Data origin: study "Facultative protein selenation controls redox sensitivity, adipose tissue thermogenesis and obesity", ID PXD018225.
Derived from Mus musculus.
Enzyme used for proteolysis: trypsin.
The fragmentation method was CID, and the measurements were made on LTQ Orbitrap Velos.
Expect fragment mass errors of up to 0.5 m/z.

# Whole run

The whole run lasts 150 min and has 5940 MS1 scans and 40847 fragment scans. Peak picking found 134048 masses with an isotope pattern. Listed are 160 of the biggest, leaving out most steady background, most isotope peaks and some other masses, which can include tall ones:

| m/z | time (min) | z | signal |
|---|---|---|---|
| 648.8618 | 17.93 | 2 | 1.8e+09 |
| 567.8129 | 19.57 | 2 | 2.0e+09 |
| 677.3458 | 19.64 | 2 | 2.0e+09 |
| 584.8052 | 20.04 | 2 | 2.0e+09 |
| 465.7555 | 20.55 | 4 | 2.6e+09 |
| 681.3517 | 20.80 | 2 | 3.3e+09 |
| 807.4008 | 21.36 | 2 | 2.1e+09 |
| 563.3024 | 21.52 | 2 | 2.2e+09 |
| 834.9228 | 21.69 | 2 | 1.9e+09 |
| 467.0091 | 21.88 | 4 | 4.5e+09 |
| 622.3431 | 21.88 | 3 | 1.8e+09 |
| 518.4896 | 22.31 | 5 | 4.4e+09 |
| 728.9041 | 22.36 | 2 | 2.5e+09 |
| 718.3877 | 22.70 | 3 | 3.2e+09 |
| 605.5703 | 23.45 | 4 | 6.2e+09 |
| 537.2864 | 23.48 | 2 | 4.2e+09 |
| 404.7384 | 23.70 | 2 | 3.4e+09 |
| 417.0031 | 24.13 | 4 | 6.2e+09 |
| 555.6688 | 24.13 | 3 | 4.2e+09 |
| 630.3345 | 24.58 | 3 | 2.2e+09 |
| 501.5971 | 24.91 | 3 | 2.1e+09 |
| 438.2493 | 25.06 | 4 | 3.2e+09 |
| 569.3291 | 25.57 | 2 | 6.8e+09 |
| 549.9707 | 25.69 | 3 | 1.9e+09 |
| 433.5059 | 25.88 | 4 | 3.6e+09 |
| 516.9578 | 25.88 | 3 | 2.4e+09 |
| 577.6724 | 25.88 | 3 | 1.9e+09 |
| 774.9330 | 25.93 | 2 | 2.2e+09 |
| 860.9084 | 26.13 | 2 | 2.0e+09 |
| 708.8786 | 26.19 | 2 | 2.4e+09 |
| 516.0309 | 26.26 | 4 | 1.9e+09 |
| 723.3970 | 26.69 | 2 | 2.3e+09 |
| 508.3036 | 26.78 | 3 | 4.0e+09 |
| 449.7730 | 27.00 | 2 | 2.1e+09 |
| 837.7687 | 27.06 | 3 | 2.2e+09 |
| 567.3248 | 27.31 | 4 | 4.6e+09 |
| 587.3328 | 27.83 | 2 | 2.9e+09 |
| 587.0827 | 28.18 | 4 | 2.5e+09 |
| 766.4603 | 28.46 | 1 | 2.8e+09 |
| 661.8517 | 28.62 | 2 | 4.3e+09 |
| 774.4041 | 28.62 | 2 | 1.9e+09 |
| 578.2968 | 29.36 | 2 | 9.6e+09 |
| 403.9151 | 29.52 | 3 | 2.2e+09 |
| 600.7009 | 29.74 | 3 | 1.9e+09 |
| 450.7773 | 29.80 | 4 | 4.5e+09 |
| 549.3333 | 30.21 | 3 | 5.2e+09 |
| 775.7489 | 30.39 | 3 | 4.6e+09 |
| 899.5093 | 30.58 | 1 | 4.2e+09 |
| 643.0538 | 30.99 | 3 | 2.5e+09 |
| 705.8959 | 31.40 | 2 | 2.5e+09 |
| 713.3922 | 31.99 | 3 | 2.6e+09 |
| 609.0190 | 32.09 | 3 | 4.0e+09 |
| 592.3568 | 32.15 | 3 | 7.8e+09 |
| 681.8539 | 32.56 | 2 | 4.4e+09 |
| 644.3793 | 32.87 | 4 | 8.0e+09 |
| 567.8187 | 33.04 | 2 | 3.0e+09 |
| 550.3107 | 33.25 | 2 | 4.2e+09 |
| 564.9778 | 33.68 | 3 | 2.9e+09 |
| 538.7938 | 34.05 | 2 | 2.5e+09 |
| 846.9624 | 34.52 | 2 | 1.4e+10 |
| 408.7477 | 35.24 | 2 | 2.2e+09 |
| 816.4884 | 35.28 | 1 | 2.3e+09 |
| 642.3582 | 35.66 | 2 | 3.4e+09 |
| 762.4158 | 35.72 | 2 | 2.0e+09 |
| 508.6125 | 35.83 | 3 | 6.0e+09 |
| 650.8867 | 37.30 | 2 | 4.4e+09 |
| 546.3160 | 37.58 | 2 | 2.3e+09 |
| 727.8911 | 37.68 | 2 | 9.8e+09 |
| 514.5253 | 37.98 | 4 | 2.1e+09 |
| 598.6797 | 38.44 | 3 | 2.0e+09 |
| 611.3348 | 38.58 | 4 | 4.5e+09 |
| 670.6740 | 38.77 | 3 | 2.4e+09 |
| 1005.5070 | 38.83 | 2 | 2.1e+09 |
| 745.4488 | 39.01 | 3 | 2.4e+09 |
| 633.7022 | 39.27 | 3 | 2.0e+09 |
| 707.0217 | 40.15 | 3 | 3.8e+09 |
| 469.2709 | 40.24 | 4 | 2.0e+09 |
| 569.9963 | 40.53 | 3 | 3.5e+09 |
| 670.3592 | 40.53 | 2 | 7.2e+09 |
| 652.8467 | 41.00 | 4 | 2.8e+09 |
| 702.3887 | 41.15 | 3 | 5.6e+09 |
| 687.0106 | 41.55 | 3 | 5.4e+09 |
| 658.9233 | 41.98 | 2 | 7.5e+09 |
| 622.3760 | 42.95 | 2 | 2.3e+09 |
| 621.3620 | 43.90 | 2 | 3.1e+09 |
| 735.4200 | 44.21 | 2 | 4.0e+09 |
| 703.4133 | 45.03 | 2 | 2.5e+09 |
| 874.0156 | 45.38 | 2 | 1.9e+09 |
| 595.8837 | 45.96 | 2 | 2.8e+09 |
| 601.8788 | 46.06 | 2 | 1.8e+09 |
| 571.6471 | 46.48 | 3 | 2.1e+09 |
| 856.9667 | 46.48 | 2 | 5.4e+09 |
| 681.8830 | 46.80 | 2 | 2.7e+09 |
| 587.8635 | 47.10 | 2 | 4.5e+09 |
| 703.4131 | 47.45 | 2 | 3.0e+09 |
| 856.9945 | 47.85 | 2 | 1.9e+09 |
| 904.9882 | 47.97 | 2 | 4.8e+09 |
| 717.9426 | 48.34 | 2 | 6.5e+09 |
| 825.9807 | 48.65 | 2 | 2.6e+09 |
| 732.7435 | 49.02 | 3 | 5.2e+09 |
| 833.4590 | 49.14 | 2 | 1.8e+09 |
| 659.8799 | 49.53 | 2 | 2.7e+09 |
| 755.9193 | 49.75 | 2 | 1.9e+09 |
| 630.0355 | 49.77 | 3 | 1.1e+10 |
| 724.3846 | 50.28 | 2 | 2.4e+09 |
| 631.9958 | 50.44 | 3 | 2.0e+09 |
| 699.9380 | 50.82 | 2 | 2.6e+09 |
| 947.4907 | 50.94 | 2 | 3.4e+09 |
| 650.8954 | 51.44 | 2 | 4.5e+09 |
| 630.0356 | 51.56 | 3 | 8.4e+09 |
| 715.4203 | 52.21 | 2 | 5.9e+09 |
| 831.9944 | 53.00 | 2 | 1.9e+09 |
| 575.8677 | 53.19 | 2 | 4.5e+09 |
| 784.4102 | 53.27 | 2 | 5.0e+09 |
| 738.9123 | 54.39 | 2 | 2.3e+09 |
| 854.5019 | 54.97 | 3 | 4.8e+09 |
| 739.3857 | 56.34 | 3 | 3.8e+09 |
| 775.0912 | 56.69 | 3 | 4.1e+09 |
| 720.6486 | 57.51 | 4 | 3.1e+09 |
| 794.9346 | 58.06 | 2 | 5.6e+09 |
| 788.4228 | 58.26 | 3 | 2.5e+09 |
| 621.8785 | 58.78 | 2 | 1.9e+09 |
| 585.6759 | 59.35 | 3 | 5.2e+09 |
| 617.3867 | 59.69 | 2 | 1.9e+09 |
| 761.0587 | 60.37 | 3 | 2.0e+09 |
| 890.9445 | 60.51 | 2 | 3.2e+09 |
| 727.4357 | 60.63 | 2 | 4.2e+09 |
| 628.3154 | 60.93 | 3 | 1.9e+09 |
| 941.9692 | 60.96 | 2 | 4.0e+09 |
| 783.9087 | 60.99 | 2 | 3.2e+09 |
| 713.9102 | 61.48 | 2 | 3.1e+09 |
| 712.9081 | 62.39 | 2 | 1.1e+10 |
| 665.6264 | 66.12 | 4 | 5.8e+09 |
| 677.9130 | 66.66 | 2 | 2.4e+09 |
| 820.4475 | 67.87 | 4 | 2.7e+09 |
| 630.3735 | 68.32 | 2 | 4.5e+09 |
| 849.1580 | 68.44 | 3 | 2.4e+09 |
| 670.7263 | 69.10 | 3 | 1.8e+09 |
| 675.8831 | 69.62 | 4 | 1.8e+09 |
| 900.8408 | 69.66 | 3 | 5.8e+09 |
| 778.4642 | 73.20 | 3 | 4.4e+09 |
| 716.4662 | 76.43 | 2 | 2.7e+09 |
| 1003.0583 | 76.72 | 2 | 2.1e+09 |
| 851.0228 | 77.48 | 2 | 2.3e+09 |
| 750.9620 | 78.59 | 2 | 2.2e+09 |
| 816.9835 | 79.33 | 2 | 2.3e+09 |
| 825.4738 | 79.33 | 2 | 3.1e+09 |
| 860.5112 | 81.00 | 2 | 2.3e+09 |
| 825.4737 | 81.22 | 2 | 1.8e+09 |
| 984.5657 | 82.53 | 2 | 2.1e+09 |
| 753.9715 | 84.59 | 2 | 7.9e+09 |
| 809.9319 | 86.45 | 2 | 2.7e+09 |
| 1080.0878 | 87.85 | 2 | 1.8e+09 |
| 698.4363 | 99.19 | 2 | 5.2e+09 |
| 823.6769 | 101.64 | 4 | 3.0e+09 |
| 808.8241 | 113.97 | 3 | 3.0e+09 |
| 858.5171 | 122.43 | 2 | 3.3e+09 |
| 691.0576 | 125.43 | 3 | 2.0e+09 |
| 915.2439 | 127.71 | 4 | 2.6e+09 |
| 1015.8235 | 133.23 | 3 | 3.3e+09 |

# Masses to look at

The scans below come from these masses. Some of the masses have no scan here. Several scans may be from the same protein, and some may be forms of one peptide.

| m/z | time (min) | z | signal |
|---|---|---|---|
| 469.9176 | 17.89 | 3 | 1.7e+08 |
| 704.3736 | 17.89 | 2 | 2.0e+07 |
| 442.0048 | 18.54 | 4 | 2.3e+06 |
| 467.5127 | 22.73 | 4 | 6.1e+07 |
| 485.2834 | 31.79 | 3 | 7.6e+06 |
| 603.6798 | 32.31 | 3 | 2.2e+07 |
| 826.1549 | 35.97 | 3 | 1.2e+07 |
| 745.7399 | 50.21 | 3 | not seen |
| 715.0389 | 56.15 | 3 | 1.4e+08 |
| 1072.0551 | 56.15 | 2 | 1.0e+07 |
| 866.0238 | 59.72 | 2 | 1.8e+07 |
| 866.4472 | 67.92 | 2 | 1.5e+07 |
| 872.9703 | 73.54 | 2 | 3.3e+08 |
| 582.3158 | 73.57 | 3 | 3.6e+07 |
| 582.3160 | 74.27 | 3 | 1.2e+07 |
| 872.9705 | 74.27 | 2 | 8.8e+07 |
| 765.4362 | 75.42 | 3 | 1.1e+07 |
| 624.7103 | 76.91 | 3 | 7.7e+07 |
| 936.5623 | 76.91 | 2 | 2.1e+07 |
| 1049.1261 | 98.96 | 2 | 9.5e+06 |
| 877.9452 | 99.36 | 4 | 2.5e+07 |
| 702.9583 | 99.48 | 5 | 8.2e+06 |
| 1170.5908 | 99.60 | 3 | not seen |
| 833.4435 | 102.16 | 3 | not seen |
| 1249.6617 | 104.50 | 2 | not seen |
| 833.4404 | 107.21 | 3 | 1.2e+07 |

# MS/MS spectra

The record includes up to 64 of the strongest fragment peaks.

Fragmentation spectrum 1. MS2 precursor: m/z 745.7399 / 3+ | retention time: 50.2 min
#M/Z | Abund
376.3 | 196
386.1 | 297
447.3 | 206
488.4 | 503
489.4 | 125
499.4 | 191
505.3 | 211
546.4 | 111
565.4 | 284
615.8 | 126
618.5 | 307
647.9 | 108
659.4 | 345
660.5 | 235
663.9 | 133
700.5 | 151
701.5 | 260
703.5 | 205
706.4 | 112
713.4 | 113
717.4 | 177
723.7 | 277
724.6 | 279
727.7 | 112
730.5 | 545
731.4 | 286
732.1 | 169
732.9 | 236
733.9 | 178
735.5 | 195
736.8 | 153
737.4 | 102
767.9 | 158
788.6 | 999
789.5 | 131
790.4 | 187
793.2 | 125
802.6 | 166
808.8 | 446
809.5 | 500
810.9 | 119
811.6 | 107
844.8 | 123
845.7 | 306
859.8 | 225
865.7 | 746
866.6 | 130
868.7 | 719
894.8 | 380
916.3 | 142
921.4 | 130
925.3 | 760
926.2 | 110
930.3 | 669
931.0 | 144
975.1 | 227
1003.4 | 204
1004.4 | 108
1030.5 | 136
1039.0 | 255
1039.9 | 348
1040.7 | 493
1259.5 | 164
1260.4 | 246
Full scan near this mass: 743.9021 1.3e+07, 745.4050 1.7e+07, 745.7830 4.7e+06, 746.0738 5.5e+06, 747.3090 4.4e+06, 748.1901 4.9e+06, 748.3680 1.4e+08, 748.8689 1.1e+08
Best candidate: no peptide assigned

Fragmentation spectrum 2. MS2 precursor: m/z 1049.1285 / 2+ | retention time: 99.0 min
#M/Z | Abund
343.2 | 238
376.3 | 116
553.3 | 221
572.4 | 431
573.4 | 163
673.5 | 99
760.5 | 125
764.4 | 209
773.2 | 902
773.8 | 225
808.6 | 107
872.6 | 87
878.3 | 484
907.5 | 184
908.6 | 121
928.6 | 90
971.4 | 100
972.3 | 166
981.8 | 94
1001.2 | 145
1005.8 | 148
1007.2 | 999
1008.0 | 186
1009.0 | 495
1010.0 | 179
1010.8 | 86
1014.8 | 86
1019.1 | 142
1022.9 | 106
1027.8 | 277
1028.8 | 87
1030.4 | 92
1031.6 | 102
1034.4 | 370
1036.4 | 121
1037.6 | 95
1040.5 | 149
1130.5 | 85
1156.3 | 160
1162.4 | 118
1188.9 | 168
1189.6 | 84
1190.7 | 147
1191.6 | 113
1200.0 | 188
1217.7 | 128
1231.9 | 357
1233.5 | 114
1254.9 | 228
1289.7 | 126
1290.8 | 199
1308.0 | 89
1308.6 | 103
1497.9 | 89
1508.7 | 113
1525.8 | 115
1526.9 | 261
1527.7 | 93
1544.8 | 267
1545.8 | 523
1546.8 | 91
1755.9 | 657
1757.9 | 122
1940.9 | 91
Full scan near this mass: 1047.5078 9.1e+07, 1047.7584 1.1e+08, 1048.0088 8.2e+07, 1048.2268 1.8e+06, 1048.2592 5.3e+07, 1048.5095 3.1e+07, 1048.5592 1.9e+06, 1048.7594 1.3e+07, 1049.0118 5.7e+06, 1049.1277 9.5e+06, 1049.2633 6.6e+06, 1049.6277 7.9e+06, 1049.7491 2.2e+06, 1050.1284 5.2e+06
Best candidate: [TMT6plex]-LPLPGTGPVEFSTPVK[TMT6plex] [confident, 99%]
Protein: Sterol regulatory element-binding protein cleavage-activating protein (Scap, Q6GQT6)
Matched peaks: 376.3 -> y1 | 572.4 -> y3 | 673.5 -> y4 | 760.5 -> y5 | 907.5 -> y6 | 1289.7 -> y10 | 1544.8 -> y13 | 773.2 -> y13 2+ | 878.3 -> y15 2+ | 343.2 -> b1 | 553.3 -> b3 | 808.6 -> b6 | 1190.7 -> b10 | 1525.8 -> b13 | 1526.9 -> y13-H2O | 1497.9 -> a13 | 573.4 -> y3 isotope | 908.6 -> y6 isotope | 1191.6 -> b10 isotope

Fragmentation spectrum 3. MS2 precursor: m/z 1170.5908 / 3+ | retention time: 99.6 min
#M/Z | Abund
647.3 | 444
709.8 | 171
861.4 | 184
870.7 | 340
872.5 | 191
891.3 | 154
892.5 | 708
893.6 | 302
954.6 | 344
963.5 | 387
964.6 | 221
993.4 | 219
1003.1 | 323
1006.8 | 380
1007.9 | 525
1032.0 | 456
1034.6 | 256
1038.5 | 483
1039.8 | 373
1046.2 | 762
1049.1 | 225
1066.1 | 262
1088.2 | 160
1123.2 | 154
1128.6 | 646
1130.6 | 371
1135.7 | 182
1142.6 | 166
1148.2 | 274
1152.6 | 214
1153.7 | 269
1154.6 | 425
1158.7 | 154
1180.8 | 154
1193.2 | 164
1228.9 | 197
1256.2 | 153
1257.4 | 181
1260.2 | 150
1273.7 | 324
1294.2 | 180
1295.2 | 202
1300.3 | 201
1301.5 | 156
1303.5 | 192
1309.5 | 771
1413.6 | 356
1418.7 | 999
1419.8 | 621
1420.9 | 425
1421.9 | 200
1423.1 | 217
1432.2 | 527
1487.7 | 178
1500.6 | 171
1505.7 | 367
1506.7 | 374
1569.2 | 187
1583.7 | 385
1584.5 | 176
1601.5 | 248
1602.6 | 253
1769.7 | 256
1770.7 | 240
Best candidate: [TMT6plex]-SNSEPFFMMISTPAPHSPWTAAPQYQK[TMT6plex] isolated at M+1 [confident, 99%]
Protein: N-acetylglucosamine-6-sulfatase (Gns, Q8BFR4)
Matched peaks: 892.5 -> y5 | 963.5 -> y6 | 1034.6 -> y7 | 1135.7 -> y8 | 1418.7 -> y10 | 709.8 -> y10 2+ | 1505.7 -> y11 | 870.7 -> y13 2+ | 954.6 -> y15 2+ | 1432.2 -> y23 2+ | 647.3 -> b4 | 891.3 -> b6 | 1038.5 -> b7 | 1413.6 -> b10 | 1500.6 -> b11 | 1769.7 -> b14 | 1046.2 -> b17 2+ | 1273.7 -> b21 2+ | 1583.7 -> b12-H2O | 993.4 -> b16-H2O 2+ | 1309.5 -> y21 2+ or b22 2+ | 893.6 -> y5 isotope | 964.6 -> y6 isotope | 1419.8 -> y10 isotope | 1506.7 -> y11 isotope | 1584.5 -> b12-H2O isotope | 1770.7 -> b14 isotope

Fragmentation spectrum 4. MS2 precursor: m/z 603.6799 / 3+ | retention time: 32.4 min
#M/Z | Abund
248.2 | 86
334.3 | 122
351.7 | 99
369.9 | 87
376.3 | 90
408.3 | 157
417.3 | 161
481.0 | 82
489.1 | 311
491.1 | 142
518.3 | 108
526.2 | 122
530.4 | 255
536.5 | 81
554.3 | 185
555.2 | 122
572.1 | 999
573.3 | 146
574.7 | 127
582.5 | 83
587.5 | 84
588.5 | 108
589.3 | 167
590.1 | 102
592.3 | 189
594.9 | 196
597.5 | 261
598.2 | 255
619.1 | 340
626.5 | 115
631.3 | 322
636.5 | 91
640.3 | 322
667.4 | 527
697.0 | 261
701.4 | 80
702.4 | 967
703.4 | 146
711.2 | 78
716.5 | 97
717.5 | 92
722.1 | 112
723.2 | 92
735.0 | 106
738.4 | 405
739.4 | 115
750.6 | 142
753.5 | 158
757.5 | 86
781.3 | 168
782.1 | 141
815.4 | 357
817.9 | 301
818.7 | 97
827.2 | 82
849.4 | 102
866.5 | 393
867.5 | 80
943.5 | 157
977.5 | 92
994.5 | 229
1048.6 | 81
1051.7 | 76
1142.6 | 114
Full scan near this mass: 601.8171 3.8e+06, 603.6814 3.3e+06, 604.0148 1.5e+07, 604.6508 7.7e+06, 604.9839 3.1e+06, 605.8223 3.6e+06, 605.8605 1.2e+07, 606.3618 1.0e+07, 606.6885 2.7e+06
Best candidate: [TMT6plex]-NSSLALQQAHLLER [confident, 99%]
Protein: Huntingtin (Htt, P42859)
Matched peaks: 417.3 -> y3 | 530.4 -> y4 | 667.4 -> y5 | 334.3 -> y5 2+ | 738.4 -> y6 | 866.5 -> y7 | 994.5 -> y8 | 554.3 -> y9 2+ | 518.3 -> b3 | 631.3 -> b4 | 702.4 -> b5 | 815.4 -> b6 | 943.5 -> b7 | 536.5 -> b8 2+ | 1142.6 -> b9 | 572.1 -> b9 2+ | 640.3 -> b10 2+ | 697.0 -> b11 2+ | 753.5 -> b12 2+ | 817.9 -> b13 2+ | 977.5 -> y8-NH3 | 369.9 -> y6 2+ or y9 3+ | 703.4 -> b5 isotope | 739.4 -> y6 isotope | 867.5 -> y7 isotope

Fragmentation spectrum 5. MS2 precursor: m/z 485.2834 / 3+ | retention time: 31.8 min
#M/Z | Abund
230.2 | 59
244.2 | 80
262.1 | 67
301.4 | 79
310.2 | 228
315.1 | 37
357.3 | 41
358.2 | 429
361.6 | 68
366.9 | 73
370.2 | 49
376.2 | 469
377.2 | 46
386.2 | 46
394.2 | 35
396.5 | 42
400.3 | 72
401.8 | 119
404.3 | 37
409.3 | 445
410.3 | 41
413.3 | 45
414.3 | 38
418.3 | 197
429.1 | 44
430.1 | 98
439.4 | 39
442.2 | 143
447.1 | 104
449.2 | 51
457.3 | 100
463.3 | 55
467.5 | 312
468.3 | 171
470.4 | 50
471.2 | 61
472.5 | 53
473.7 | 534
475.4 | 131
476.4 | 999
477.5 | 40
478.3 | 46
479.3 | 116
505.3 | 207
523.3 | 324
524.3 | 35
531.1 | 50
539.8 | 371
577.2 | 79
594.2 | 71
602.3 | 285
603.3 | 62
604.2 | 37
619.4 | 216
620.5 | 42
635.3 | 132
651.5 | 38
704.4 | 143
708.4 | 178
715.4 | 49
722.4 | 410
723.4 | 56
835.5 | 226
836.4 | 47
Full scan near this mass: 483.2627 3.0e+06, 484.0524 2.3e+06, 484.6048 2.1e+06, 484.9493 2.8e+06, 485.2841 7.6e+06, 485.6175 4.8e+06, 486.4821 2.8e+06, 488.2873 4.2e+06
Best candidate: [TMT6plex]-ELYSLNEK[TMT6plex] [confident, 99%]
Protein: Mitochondrial calcium uniporter regulator 1 (Mcur1, Q9CXD6)
Matched peaks: 376.2 -> y1 | 505.3 -> y2 | 619.4 -> y3 | 310.2 -> y3 2+ | 366.9 -> y4 2+ | 635.3 -> b3 | 722.4 -> b4 | 835.5 -> b5 | 418.3 -> b5 2+ | 475.4 -> b6 2+ | 539.8 -> b7 2+ | 358.2 -> y1-H2O | 602.3 -> y3-NH3 | 704.4 -> b4-H2O | 409.3 -> b5-H2O 2+ | 479.3 -> precursor-H2O 3+ | 377.2 -> y1 isotope | 603.3 -> y3-NH3 isotope | 620.5 -> y3 isotope | 723.4 -> b4 isotope | 836.4 -> b5 isotope

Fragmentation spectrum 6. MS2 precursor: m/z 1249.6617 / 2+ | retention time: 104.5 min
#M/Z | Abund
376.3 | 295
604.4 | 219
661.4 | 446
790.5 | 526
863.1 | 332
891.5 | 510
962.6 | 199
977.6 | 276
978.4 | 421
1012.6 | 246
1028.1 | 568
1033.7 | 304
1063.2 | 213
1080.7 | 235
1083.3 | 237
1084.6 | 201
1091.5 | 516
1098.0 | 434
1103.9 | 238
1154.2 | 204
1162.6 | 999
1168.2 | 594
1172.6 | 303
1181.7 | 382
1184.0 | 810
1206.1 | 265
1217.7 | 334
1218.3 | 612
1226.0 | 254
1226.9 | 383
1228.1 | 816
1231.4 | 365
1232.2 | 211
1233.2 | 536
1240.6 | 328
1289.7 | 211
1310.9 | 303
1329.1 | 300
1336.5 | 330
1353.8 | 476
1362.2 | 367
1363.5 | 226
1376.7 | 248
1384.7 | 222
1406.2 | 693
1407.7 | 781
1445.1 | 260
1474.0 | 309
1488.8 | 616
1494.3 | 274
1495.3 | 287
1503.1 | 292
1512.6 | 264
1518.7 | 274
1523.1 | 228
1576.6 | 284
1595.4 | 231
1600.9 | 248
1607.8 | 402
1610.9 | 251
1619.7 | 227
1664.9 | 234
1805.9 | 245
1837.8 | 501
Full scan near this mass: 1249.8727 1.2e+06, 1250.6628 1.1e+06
Best candidate: [TMT6plex]-TFGC[Nethylmaleimide]GSAIASSSLATEWVK[TMT6plex] [confident, 99%]
Protein: Iron-sulfur cluster assembly enzyme ISCU (Iscu, Q9D7P6)
Matched peaks: 376.3 -> y1 | 661.4 -> y3 | 790.5 -> y4 | 891.5 -> y5 | 962.6 -> y6 | 1407.7 -> y11 | 1084.6 -> y18 2+ | 978.4 -> b7 | 1091.5 -> b8 | 1607.8 -> b14 | 1837.8 -> b16 | 1518.7 -> b13-H2O | 1162.6 -> b9 or y8 | 1336.5 -> b11 or y10 | 1240.6 -> precursor-H2O 2+

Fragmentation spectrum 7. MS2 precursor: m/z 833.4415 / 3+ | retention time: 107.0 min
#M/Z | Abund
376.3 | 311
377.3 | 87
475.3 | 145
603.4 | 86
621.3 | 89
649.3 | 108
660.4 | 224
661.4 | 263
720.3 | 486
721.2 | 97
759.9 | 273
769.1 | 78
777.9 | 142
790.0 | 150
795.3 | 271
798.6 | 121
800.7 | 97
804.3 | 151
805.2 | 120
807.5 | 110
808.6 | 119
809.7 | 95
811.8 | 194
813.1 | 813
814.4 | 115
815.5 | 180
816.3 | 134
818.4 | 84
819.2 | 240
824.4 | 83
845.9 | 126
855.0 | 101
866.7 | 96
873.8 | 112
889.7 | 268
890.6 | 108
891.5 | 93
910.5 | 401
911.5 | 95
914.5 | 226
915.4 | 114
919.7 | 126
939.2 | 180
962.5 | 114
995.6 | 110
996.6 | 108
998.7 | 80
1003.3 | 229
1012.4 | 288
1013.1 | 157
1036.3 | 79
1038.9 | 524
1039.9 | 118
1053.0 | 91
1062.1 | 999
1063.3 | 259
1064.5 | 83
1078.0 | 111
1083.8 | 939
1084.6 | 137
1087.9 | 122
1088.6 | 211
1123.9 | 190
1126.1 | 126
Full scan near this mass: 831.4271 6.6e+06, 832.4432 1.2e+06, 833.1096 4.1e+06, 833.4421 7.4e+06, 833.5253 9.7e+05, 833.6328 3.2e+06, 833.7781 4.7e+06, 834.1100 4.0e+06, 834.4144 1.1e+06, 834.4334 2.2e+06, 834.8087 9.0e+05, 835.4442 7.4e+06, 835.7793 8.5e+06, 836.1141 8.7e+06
The same neutral mass as scan 6, in a different charge state, but 3 min later. Shared peaks include that scan's y1, y3 and y6.
Best candidate: [TMT6plex]-TFGC[Nethylmaleimide]GSAIASSSLATEWVK[TMT6plex] [probable, 90%]
Protein: Iron-sulfur cluster assembly enzyme ISCU (Iscu, Q9D7P6)
Matched peaks: 376.3 -> y1 | 475.3 -> y2 | 661.4 -> y3 | 962.5 -> y6 | 769.1 -> b13 2+ | 804.3 -> b14 2+ | 855.0 -> b15 2+ | 919.7 -> b16 2+ | 1062.1 -> b18 2+ | 910.5 -> b16-H2O 2+ | 377.3 -> y1 isotope

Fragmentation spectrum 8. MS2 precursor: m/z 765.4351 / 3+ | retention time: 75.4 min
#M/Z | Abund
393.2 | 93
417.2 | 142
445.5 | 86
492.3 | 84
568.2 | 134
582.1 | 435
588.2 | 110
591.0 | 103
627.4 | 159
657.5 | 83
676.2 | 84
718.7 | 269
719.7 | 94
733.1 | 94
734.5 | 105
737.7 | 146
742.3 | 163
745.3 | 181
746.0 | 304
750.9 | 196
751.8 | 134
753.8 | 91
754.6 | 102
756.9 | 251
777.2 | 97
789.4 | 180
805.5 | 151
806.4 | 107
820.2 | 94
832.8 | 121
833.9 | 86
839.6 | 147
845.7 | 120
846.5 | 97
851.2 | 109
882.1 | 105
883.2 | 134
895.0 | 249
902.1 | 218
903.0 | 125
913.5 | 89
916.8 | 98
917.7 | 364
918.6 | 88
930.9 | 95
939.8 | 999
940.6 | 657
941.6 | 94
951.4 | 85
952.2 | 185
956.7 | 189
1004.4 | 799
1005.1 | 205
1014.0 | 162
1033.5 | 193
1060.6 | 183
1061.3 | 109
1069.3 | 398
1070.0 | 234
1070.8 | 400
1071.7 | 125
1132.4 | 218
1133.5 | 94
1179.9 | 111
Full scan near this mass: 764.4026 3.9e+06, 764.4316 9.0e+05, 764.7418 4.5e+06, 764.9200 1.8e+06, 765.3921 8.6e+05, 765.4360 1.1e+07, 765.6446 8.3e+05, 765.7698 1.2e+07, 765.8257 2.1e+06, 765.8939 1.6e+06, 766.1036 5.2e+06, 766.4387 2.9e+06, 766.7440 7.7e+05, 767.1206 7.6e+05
Best candidate: [TMT6plex]-YVLISK[TMT6plex]PTEWSDELR [confident, 99%]
Protein: E3 ubiquitin-protein ligase UBR2 (Ubr2, Q6WKZ8)
Matched peaks: 417.2 -> y3 | 1132.4 -> y9 | 845.7 -> y12 2+ | 902.1 -> y13 2+ | 393.2 -> b1 | 492.3 -> b2 | 582.1 -> b6 2+ | 882.1 -> b11 2+ | 939.8 -> b12 2+ | 1004.4 -> b13 2+ | 1060.6 -> b14 2+ | 745.3 -> y10 2+ or b9 2+ | 805.5 -> b5 or y6 | 1133.5 -> y9 isotope

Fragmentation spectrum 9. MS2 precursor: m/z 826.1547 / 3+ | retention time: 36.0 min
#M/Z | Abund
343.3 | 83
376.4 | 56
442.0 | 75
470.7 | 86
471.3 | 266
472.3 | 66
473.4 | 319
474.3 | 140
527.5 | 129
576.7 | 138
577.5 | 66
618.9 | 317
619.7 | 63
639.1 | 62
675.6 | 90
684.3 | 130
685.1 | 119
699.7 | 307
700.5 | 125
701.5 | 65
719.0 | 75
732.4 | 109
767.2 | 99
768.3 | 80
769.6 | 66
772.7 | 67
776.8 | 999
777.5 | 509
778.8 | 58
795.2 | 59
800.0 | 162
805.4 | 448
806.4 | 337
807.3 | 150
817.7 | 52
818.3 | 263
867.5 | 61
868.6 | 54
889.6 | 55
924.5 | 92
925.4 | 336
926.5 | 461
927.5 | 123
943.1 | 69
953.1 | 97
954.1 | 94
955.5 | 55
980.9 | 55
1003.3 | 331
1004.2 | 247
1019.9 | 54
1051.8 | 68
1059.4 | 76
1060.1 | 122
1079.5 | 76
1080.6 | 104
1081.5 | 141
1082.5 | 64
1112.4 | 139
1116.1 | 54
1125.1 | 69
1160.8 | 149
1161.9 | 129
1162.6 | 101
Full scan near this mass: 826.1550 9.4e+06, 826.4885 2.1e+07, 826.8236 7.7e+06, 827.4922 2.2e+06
Best candidate: [TMT6plex]-IQPAEVPDK[TMT6plex]DPQQVPK[TMT6plex] [confident, 99%]
Protein: Sorting nexin-19 (Snx19, Q6P4T1)
Matched peaks: 376.4 -> y1 | 473.4 -> y2 | 925.4 -> y6 | 699.7 -> y8 2+ | 805.4 -> y10 2+ | 343.3 -> b1 | 471.3 -> b2 | 867.5 -> b6 | 1079.5 -> b8 | 719.0 -> b9 2+ | 776.8 -> b10 2+ | 953.1 -> b13 2+ | 472.3 -> b2 isotope

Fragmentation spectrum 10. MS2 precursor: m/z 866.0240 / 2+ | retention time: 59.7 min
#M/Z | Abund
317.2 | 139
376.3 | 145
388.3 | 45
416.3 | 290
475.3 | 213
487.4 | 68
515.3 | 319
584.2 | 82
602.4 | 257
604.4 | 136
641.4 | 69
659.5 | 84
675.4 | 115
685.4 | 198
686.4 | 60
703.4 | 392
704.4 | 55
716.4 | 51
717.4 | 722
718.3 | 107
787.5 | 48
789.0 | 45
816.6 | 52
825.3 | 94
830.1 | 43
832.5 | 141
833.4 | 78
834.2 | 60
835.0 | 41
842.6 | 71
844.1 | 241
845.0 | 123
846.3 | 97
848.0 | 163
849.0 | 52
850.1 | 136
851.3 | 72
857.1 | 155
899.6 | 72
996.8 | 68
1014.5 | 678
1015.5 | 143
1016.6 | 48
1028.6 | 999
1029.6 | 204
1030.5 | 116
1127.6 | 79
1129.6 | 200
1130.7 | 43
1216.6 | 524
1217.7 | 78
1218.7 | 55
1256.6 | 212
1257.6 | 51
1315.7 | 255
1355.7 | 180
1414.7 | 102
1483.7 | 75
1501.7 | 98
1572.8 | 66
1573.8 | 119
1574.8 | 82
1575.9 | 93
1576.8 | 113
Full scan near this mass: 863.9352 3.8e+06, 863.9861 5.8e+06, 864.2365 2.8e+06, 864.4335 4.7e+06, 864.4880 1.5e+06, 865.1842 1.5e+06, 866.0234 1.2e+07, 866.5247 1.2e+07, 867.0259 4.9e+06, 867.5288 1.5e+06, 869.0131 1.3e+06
Best candidate: [TMT6plex]-SVVSTPVDLEVK[TMT6plex] [confident, 99%]
Protein: Sterol regulatory element-binding protein cleavage-activating protein (Scap, Q6GQT6)
Matched peaks: 376.3 -> y1 | 475.3 -> y2 | 604.4 -> y3 | 717.4 -> y4 | 832.5 -> y5 | 1028.6 -> y7 | 1129.6 -> y8 | 1216.6 -> y9 | 1315.7 -> y10 | 1414.7 -> y11 | 317.2 -> b1 | 416.3 -> b2 | 515.3 -> b3 | 602.4 -> b4 | 703.4 -> b5 | 899.6 -> b7 | 1014.5 -> b8 | 1127.6 -> b9 | 1256.6 -> b10 | 1355.7 -> b11 | 584.2 -> b4-H2O | 685.4 -> b5-H2O | 388.3 -> a2 | 487.4 -> a3 | 675.4 -> a5 | 857.1 -> precursor-H2O 2+ | 686.4 -> b5-H2O isotope | 704.4 -> b5 isotope | 718.3 -> y4 isotope | 833.4 -> y5 isotope | 1015.5 -> b8 isotope | 1029.6 -> y7 isotope | 1130.7 -> y8 isotope | 1217.7 -> y9 isotope | 1257.6 -> b10 isotope

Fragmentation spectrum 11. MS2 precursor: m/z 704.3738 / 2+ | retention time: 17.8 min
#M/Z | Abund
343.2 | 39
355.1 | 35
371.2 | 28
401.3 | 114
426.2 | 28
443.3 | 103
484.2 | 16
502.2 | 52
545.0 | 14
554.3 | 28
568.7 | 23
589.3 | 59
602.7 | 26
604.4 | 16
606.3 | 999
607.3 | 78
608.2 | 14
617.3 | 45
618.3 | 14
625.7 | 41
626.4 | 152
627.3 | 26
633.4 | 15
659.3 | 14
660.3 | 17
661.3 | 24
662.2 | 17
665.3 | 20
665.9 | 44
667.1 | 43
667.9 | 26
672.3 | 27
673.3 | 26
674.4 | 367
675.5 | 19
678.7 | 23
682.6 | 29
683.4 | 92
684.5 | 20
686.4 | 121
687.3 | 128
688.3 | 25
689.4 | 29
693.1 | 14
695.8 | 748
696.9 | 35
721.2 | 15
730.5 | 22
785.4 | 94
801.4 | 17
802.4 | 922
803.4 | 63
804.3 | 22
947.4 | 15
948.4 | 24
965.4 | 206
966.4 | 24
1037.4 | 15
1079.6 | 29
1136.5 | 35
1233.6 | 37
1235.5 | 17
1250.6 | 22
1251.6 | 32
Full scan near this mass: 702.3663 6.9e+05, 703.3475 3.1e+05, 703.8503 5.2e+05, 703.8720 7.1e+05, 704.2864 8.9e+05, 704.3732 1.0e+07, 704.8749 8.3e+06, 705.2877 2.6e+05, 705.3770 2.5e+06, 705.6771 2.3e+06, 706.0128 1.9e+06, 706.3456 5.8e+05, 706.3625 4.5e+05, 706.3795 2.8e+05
Best candidate: [TMT6plex]-GRPFDYNGPR [confident, 99%]
Protein: Protein disulfide-isomerase A4 (Pdia4, P08003)
Matched peaks: 606.3 -> y5 | 965.4 -> y8 | 687.3 -> b4 | 802.4 -> b5 | 1079.6 -> b7 | 1136.5 -> b8 | 1233.6 -> b9 | 589.3 -> y5-NH3 | 785.4 -> b5-NH3 | 443.3 -> b2 or y4 | 695.8 -> precursor-H2O 2+ | 607.3 -> y5 isotope | 688.3 -> b4 isotope | 803.4 -> b5 isotope | 966.4 -> y8 isotope

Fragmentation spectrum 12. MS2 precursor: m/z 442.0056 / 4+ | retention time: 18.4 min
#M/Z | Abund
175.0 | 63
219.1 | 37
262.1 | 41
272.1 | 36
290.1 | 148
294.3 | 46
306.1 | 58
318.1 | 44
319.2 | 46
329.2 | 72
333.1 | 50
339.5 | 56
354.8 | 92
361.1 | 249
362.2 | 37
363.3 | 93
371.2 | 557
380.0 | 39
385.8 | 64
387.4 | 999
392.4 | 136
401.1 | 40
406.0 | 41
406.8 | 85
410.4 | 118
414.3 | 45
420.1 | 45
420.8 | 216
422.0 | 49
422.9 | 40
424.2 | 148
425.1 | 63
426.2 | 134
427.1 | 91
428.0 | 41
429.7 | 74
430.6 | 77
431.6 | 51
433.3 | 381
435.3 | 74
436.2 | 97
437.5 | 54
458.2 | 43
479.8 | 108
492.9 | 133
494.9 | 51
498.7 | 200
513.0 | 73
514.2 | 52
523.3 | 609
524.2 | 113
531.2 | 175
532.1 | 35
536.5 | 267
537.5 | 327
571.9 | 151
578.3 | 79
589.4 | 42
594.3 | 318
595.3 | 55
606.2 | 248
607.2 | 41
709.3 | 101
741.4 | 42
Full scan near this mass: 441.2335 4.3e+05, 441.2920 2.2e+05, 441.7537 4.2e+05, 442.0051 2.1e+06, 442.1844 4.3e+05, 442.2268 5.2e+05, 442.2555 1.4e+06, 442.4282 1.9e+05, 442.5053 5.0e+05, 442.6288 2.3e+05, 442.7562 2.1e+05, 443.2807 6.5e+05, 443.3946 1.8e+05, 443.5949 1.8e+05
Best candidate: [TMT6plex]-K[TMT6plex]GRPFDYNGPR [probable, 90%]
Protein: Protein disulfide-isomerase A4 (Pdia4, P08003)
Matched peaks: 175.0 -> y1 | 272.1 -> y2 | 329.2 -> y3 | 606.2 -> y5 | 361.1 -> y6 2+ | 523.3 -> b5 2+ | 387.4 -> b6 3+ | 479.8 -> b8 3+ | 531.2 -> b10 3+ | 607.2 -> y5 isotope

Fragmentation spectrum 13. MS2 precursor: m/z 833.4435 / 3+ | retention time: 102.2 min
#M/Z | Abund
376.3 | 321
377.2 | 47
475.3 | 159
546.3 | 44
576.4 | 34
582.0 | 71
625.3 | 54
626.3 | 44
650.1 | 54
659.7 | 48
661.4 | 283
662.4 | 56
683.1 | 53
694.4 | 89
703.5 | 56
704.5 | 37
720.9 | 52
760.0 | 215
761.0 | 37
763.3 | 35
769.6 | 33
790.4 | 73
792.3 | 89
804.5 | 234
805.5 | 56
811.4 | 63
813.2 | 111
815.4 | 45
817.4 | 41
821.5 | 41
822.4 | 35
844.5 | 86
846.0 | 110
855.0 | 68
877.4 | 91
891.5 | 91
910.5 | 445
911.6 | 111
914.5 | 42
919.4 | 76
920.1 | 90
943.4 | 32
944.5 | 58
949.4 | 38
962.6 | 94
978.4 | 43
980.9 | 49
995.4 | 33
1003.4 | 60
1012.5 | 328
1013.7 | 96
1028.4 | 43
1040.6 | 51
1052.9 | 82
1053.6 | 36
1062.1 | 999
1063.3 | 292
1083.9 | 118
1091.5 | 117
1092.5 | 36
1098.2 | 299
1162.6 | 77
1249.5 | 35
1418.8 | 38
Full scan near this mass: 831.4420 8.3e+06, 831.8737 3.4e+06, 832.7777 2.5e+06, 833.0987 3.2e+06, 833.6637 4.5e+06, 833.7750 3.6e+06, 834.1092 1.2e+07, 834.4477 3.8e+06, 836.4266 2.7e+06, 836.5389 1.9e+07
The same neutral mass as scan 6, at another charge, but 2 min earlier. Shared peaks include that scan's b7, b8, y1, y3, y4, y5 and y6.
Best candidate: [TMT6plex]-TFGC[Nethylmaleimide]GSAIASSSLATEWVK[TMT6plex] [confident, 99%]
Protein: Iron-sulfur cluster assembly enzyme ISCU (Iscu, Q9D7P6)
Matched peaks: 376.3 -> y1 | 475.3 -> y2 | 661.4 -> y3 | 790.4 -> y4 | 891.5 -> y5 | 962.6 -> y6 | 763.3 -> b4 | 978.4 -> b7 | 1091.5 -> b8 | 804.5 -> b14 2+ | 855.0 -> b15 2+ | 919.4 -> b16 2+ | 1012.5 -> b17 2+ | 1062.1 -> b18 2+ | 944.5 -> y6-H2O | 703.5 -> b12-H2O 2+ | 760.0 -> b13-H2O 2+ | 846.0 -> b15-H2O 2+ | 910.5 -> b16-H2O 2+ | 1003.4 -> b17-H2O 2+ | 792.3 -> a5 | 377.2 -> y1 isotope | 662.4 -> y3 isotope | 1092.5 -> b8 isotope

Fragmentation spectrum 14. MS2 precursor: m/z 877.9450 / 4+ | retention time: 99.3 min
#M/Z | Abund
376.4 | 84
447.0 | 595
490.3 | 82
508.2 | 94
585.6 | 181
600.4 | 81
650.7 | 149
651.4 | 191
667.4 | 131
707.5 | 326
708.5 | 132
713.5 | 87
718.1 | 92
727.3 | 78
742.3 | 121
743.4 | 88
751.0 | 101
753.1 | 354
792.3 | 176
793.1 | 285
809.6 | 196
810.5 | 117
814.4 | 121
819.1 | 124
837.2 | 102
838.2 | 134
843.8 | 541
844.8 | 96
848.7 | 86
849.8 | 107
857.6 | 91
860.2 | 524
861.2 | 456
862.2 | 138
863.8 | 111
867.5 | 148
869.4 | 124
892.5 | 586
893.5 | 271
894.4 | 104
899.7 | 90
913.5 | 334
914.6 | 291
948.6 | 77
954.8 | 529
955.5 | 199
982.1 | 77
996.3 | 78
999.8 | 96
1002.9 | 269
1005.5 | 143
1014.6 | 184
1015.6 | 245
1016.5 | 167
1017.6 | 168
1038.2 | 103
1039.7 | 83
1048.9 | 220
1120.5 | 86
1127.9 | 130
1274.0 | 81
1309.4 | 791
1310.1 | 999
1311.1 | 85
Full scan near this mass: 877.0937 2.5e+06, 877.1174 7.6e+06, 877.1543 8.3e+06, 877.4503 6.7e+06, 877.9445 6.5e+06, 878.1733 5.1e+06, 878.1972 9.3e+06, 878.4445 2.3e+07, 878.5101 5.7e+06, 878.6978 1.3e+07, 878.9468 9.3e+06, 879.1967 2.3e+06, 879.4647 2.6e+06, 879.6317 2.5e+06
Best candidate: [TMT6plex]-SNSEPFFMMISTPAPHSPWTAAPQYQK[TMT6plex] [probable, 90%]
Protein: N-acetylglucosamine-6-sulfatase (Gns, Q8BFR4)
Matched peaks: 376.4 -> y1 | 667.4 -> y3 | 892.5 -> y5 | 447.0 -> y5 2+ | 954.8 -> y15 2+ | 1048.9 -> y17 2+ | 1310.1 -> y21 2+ | 707.5 -> b10 2+ | 1274.0 -> b21 2+ | 1309.4 -> b22 2+ | 1017.6 -> y7-NH3 | 996.3 -> y16-H2O 2+ | 727.3 -> b5-NH3 | 490.3 -> a3 | 893.5 -> y5 isotope

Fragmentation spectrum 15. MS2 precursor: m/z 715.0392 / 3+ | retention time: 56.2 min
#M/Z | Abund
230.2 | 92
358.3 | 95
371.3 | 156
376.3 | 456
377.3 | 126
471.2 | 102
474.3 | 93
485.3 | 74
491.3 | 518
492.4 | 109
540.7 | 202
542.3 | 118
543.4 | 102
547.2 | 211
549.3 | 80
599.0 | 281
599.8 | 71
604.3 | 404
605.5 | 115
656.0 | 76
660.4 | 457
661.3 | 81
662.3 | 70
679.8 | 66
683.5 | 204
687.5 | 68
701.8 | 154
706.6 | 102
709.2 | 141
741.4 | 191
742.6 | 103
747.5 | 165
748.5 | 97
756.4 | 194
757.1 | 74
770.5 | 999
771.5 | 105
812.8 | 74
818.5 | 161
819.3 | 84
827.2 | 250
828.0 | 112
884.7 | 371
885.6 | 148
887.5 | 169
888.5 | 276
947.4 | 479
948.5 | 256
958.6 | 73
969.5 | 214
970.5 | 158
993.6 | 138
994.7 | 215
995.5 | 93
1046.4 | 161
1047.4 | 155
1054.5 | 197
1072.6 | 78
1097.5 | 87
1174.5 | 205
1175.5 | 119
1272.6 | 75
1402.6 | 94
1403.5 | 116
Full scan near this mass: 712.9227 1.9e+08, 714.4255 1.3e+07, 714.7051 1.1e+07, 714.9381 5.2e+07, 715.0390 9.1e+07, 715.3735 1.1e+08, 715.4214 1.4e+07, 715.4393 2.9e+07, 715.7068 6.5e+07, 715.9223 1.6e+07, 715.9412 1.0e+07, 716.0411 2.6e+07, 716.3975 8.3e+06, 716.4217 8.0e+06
Best candidate: [TMT6plex]-GEMSLAEVQC[Nethylmaleimide]HLDK[TMT6plex] [confident, 98%]
Protein: Inositol 1,4,5-trisphosphate-gated calcium channel ITPR1 (Itpr1, P11881)
Matched peaks: 376.3 -> y1 | 491.3 -> y2 | 604.3 -> y3 | 741.4 -> y4 | 371.3 -> y4 2+ | 969.5 -> y5 | 485.3 -> y5 2+ | 1097.5 -> y6 | 549.3 -> y6 2+ | 599.0 -> y7 2+ | 547.2 -> b3 | 747.5 -> b5 | 947.4 -> b7 | 1046.4 -> b8 | 1174.5 -> b9 | 1402.6 -> b10 | 701.8 -> b10 2+ | 770.5 -> b11 2+ | 827.2 -> b12 2+ | 884.7 -> b13 2+ | 358.3 -> y1-H2O | 474.3 -> b7 2+ or y2-NH3 | 709.2 -> precursor-H2O 3+ | 377.3 -> y1 isotope | 492.4 -> y2 isotope | 605.5 -> y3 isotope | 742.6 -> y4 isotope | 748.5 -> b5 isotope | 948.5 -> b7 isotope | 970.5 -> y5 isotope | 1175.5 -> b9 isotope

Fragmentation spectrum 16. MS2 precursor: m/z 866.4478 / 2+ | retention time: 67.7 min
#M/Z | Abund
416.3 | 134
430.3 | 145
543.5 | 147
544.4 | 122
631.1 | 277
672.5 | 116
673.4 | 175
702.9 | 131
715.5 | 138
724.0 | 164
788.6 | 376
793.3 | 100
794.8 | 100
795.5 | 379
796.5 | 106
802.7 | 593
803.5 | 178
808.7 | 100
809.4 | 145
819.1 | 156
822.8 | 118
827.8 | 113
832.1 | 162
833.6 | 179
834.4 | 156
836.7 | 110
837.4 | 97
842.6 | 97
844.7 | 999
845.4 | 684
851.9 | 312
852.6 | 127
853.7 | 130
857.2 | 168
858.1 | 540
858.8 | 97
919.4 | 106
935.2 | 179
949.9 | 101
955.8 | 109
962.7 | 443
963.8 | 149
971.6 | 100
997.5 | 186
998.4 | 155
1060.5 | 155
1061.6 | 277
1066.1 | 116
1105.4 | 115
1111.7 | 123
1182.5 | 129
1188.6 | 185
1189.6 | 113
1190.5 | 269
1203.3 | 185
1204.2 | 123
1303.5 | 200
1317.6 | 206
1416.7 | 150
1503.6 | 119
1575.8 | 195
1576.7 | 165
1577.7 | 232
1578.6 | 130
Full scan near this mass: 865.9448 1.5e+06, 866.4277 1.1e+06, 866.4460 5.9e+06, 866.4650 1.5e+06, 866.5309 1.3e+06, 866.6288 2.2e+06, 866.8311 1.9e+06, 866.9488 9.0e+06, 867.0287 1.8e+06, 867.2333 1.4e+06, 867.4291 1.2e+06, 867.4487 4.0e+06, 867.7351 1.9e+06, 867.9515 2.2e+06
Best candidate: [TMT6plex]-SLLEC[Nethylmaleimide]SAEEIAGR [probable, 90%]
Protein: E3 ubiquitin-protein ligase UBR2 (Ubr2, Q6WKZ8)
Matched peaks: 416.3 -> y4 | 1060.5 -> y9 | 430.3 -> b2 | 543.5 -> b3 | 672.5 -> b4

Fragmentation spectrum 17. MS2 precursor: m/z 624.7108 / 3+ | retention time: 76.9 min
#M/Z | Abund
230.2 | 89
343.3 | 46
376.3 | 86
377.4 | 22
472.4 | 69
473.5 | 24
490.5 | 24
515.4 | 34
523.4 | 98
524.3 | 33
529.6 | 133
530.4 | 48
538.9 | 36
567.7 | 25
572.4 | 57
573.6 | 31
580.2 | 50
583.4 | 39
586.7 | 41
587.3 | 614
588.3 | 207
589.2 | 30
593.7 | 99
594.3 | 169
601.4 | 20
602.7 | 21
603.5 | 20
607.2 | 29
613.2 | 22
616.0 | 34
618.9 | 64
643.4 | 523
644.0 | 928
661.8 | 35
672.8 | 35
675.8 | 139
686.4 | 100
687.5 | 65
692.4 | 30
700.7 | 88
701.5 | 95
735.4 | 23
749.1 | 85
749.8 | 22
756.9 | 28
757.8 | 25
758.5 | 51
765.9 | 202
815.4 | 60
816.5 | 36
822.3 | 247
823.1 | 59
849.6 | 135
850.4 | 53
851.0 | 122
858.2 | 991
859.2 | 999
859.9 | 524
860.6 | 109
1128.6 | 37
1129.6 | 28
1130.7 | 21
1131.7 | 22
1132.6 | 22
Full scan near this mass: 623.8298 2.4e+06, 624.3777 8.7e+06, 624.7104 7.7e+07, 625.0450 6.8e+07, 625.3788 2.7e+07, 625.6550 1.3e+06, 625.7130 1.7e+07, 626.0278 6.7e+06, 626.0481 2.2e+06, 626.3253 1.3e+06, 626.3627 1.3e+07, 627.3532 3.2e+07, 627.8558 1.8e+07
Best candidate: [TMT6plex]-LEDLK[TMT6plex]EYFK[TMT6plex] [confident, 99%]
Protein: Lipase maturation factor 1 (Lmf1, Q3U3R4)
Matched peaks: 376.3 -> y1 | 523.4 -> y2 | 686.4 -> y3 | 815.4 -> y4 | 643.4 -> y6 2+ | 765.9 -> y8 2+ | 343.3 -> b1 | 472.4 -> b2 | 587.3 -> b3 | 529.6 -> b5 2+ | 594.3 -> b6 2+ | 675.8 -> b7 2+ | 749.1 -> b8 2+ | 377.4 -> y1 isotope | 473.5 -> b2 isotope | 524.3 -> y2 isotope | 588.3 -> b3 isotope | 816.5 -> y4 isotope

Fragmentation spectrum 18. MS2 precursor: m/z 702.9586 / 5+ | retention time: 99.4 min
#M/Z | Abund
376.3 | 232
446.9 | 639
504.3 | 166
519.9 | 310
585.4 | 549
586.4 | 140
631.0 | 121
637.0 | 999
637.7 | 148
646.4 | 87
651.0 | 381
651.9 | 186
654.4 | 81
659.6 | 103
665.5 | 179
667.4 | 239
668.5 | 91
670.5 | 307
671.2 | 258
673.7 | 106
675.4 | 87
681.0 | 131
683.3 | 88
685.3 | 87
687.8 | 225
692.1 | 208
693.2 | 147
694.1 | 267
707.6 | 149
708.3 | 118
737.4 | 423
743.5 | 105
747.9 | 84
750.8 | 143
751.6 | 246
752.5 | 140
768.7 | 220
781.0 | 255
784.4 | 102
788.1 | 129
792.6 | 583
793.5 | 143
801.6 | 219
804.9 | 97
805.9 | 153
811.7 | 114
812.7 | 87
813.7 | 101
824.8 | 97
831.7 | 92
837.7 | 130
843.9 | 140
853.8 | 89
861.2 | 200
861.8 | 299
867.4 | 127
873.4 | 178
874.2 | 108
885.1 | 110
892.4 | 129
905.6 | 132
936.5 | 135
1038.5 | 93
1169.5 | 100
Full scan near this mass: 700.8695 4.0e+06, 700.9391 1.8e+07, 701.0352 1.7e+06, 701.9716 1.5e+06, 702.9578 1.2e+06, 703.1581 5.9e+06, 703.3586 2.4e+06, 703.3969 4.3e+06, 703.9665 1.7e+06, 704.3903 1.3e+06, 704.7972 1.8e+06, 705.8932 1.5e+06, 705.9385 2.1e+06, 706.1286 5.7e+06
Best candidate: [TMT6plex]-SNSEPFFMMISTPAPHSPWTAAPQYQK[TMT6plex] isolated at M+2 [probable, 90%]
Protein: N-acetylglucosamine-6-sulfatase (Gns, Q8BFR4)
Matched peaks: 376.3 -> y1 | 504.3 -> y2 | 667.4 -> y3 | 892.4 -> y5 | 446.9 -> y5 2+ | 637.0 -> y15 3+ | 670.5 -> y16 3+ | 737.4 -> y18 3+ | 1038.5 -> b7 | 519.9 -> b7 2+ | 1169.5 -> b8 | 585.4 -> b8 2+ | 651.0 -> b9 2+ | 668.5 -> y3 isotope

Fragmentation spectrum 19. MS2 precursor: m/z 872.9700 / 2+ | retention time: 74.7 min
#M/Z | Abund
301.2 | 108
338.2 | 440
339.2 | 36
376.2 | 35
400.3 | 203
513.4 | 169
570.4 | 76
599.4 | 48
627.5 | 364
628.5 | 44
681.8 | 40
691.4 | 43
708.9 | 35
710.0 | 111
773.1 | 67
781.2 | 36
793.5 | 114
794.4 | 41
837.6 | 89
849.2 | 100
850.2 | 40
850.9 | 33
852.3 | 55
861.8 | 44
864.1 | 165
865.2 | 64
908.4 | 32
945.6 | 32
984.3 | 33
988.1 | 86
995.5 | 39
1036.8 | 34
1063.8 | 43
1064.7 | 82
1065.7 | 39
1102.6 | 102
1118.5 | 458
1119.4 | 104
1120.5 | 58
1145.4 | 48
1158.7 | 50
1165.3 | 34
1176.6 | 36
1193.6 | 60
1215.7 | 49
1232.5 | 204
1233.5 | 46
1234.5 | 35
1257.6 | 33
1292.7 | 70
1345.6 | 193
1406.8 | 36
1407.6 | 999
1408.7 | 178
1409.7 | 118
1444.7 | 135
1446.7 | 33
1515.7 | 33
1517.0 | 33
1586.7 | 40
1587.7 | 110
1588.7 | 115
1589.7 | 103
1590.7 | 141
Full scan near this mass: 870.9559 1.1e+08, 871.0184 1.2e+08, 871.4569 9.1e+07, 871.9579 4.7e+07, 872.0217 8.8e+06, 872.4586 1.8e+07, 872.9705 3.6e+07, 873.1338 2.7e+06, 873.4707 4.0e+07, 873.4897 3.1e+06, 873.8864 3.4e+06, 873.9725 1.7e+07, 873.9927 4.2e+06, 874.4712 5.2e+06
Best candidate: [TMT6plex]-AVLNPLC[Nethylmaleimide]QVDYR [confident, 99%]
Protein: Protein transport protein Sec23A (Sec23a, Q01405)
Matched peaks: 338.2 -> y2 | 908.4 -> y6 | 1118.5 -> y8 | 1232.5 -> y9 | 1345.6 -> y10 | 1444.7 -> y11 | 301.2 -> b1 | 400.3 -> b2 | 513.4 -> b3 | 627.5 -> b4 | 837.6 -> b6 | 1193.6 -> b8 | 1292.7 -> b9 | 1407.6 -> b10 | 1176.6 -> b8-NH3 | 599.4 -> a4 | 864.1 -> precursor-H2O 2+ | 628.5 -> b4 isotope | 1119.4 -> y8 isotope | 1233.5 -> y9 isotope | 1408.7 -> b10 isotope

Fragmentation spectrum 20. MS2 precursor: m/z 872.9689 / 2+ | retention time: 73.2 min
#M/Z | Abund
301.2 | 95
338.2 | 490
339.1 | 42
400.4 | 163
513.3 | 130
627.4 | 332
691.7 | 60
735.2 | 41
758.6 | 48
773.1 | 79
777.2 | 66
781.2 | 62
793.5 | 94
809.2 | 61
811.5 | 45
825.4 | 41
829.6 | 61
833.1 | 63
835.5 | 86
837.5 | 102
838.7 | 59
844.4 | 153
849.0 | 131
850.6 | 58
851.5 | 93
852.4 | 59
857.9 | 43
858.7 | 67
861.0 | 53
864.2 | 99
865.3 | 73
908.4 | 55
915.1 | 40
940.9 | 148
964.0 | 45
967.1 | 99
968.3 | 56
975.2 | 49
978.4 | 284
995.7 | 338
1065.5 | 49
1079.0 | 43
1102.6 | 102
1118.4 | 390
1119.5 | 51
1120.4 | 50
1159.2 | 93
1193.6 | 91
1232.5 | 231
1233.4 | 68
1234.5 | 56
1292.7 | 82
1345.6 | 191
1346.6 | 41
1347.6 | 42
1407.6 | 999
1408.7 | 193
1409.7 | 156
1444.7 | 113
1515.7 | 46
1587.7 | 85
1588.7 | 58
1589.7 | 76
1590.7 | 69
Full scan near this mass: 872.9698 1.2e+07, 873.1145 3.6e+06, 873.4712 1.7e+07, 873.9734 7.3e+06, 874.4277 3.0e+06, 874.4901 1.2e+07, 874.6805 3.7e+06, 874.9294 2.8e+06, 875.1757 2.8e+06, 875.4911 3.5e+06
The same precursor as scan 19, but 2 min earlier. The peaks in common include scan 19's b9, b10, y2, y6, y8, y9, y10 and y11.
Best candidate: [TMT6plex]-AVLNPLC[Nethylmaleimide]QVDYR [confident, 99%]
Protein: Protein transport protein Sec23A (Sec23a, Q01405)
Matched peaks: 338.2 -> y2 | 908.4 -> y6 | 1118.4 -> y8 | 1232.5 -> y9 | 1345.6 -> y10 | 1444.7 -> y11 | 301.2 -> b1 | 400.4 -> b2 | 513.3 -> b3 | 627.4 -> b4 | 837.5 -> b6 | 1065.5 -> b7 | 1193.6 -> b8 | 1292.7 -> b9 | 1407.6 -> b10 | 864.2 -> precursor-H2O 2+ | 1119.5 -> y8 isotope | 1233.4 -> y9 isotope | 1346.6 -> y10 isotope | 1408.7 -> b10 isotope

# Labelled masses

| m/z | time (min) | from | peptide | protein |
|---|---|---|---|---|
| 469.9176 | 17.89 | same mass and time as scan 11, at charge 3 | [TMT6plex]-GRPFDYNGPR | Pdia4 |
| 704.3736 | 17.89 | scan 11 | [TMT6plex]-GRPFDYNGPR | Pdia4 |
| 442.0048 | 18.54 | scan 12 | [TMT6plex]-K[TMT6plex]GRPFDYNGPR | Pdia4 |
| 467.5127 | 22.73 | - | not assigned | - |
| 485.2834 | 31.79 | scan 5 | [TMT6plex]-ELYSLNEK[TMT6plex] | Mcur1 |
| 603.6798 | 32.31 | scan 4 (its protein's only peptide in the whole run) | [TMT6plex]-NSSLALQQAHLLER | Htt (rests on one peptide) |
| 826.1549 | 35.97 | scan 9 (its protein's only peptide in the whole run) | [TMT6plex]-IQPAEVPDK[TMT6plex]DPQQVPK[TMT6plex] | Snx19 (rests on one peptide) |
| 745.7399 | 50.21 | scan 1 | not assigned | - |
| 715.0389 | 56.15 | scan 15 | [TMT6plex]-GEMSLAEVQC[Nethylmaleimide]HLDK[TMT6plex] | Itpr1 |
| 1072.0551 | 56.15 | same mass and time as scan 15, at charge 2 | [TMT6plex]-GEMSLAEVQC[Nethylmaleimide]HLDK[TMT6plex] | Itpr1 |
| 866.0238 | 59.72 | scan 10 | [TMT6plex]-SVVSTPVDLEVK[TMT6plex] | Scap |
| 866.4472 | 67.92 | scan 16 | [TMT6plex]-SLLEC[Nethylmaleimide]SAEEIAGR | Ubr2 |
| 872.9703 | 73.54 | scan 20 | [TMT6plex]-AVLNPLC[Nethylmaleimide]QVDYR | Sec23a |
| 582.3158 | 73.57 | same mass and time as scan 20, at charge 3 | [TMT6plex]-AVLNPLC[Nethylmaleimide]QVDYR | Sec23a |
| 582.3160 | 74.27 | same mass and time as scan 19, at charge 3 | [TMT6plex]-AVLNPLC[Nethylmaleimide]QVDYR | Sec23a |
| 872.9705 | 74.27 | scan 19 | [TMT6plex]-AVLNPLC[Nethylmaleimide]QVDYR | Sec23a |
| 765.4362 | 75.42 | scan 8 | [TMT6plex]-YVLISK[TMT6plex]PTEWSDELR | Ubr2 |
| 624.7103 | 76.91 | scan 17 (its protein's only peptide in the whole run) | [TMT6plex]-LEDLK[TMT6plex]EYFK[TMT6plex] | Lmf1 (rests on one peptide) |
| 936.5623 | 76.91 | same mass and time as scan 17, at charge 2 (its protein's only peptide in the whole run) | [TMT6plex]-LEDLK[TMT6plex]EYFK[TMT6plex] | Lmf1 (rests on one peptide) |
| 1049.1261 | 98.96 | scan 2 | [TMT6plex]-LPLPGTGPVEFSTPVK[TMT6plex] | Scap |
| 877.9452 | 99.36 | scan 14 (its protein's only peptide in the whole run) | [TMT6plex]-SNSEPFFMMISTPAPHSPWTAAPQYQK[TMT6plex] | Gns (rests on one peptide) |
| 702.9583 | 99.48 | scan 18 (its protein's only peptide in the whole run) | [TMT6plex]-SNSEPFFMMISTPAPHSPWTAAPQYQK[TMT6plex] isolated at M+2 | Gns (rests on one peptide) |
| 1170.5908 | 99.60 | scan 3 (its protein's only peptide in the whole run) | [TMT6plex]-SNSEPFFMMISTPAPHSPWTAAPQYQK[TMT6plex] isolated at M+1 | Gns (rests on one peptide) |
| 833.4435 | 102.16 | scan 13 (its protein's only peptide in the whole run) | [TMT6plex]-TFGC[Nethylmaleimide]GSAIASSSLATEWVK[TMT6plex] | Iscu (rests on one peptide) |
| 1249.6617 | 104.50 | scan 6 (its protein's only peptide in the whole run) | [TMT6plex]-TFGC[Nethylmaleimide]GSAIASSSLATEWVK[TMT6plex] | Iscu (rests on one peptide) |
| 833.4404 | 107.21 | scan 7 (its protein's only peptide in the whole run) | [TMT6plex]-TFGC[Nethylmaleimide]GSAIASSSLATEWVK[TMT6plex] | Iscu (rests on one peptide) |

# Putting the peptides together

- Scans 2 and 10: 2 peptides of Sterol regulatory element-binding protein cleavage-activating protein (Scap, Q6GQT6). These scans cover residues 47-62 and 367-378 of its 1276 residues.
- Scans 8 and 16: 2 peptides of E3 ubiquitin-protein ligase UBR2 (Ubr2, Q6WKZ8). These scans cover residues 15-27 and 483-497 of its 1755 residues.
- Scans 11 and 12: 2 peptides of Protein disulfide-isomerase A4 (Pdia4, P08003). These scans cover residues 253-263 of its 638 residues.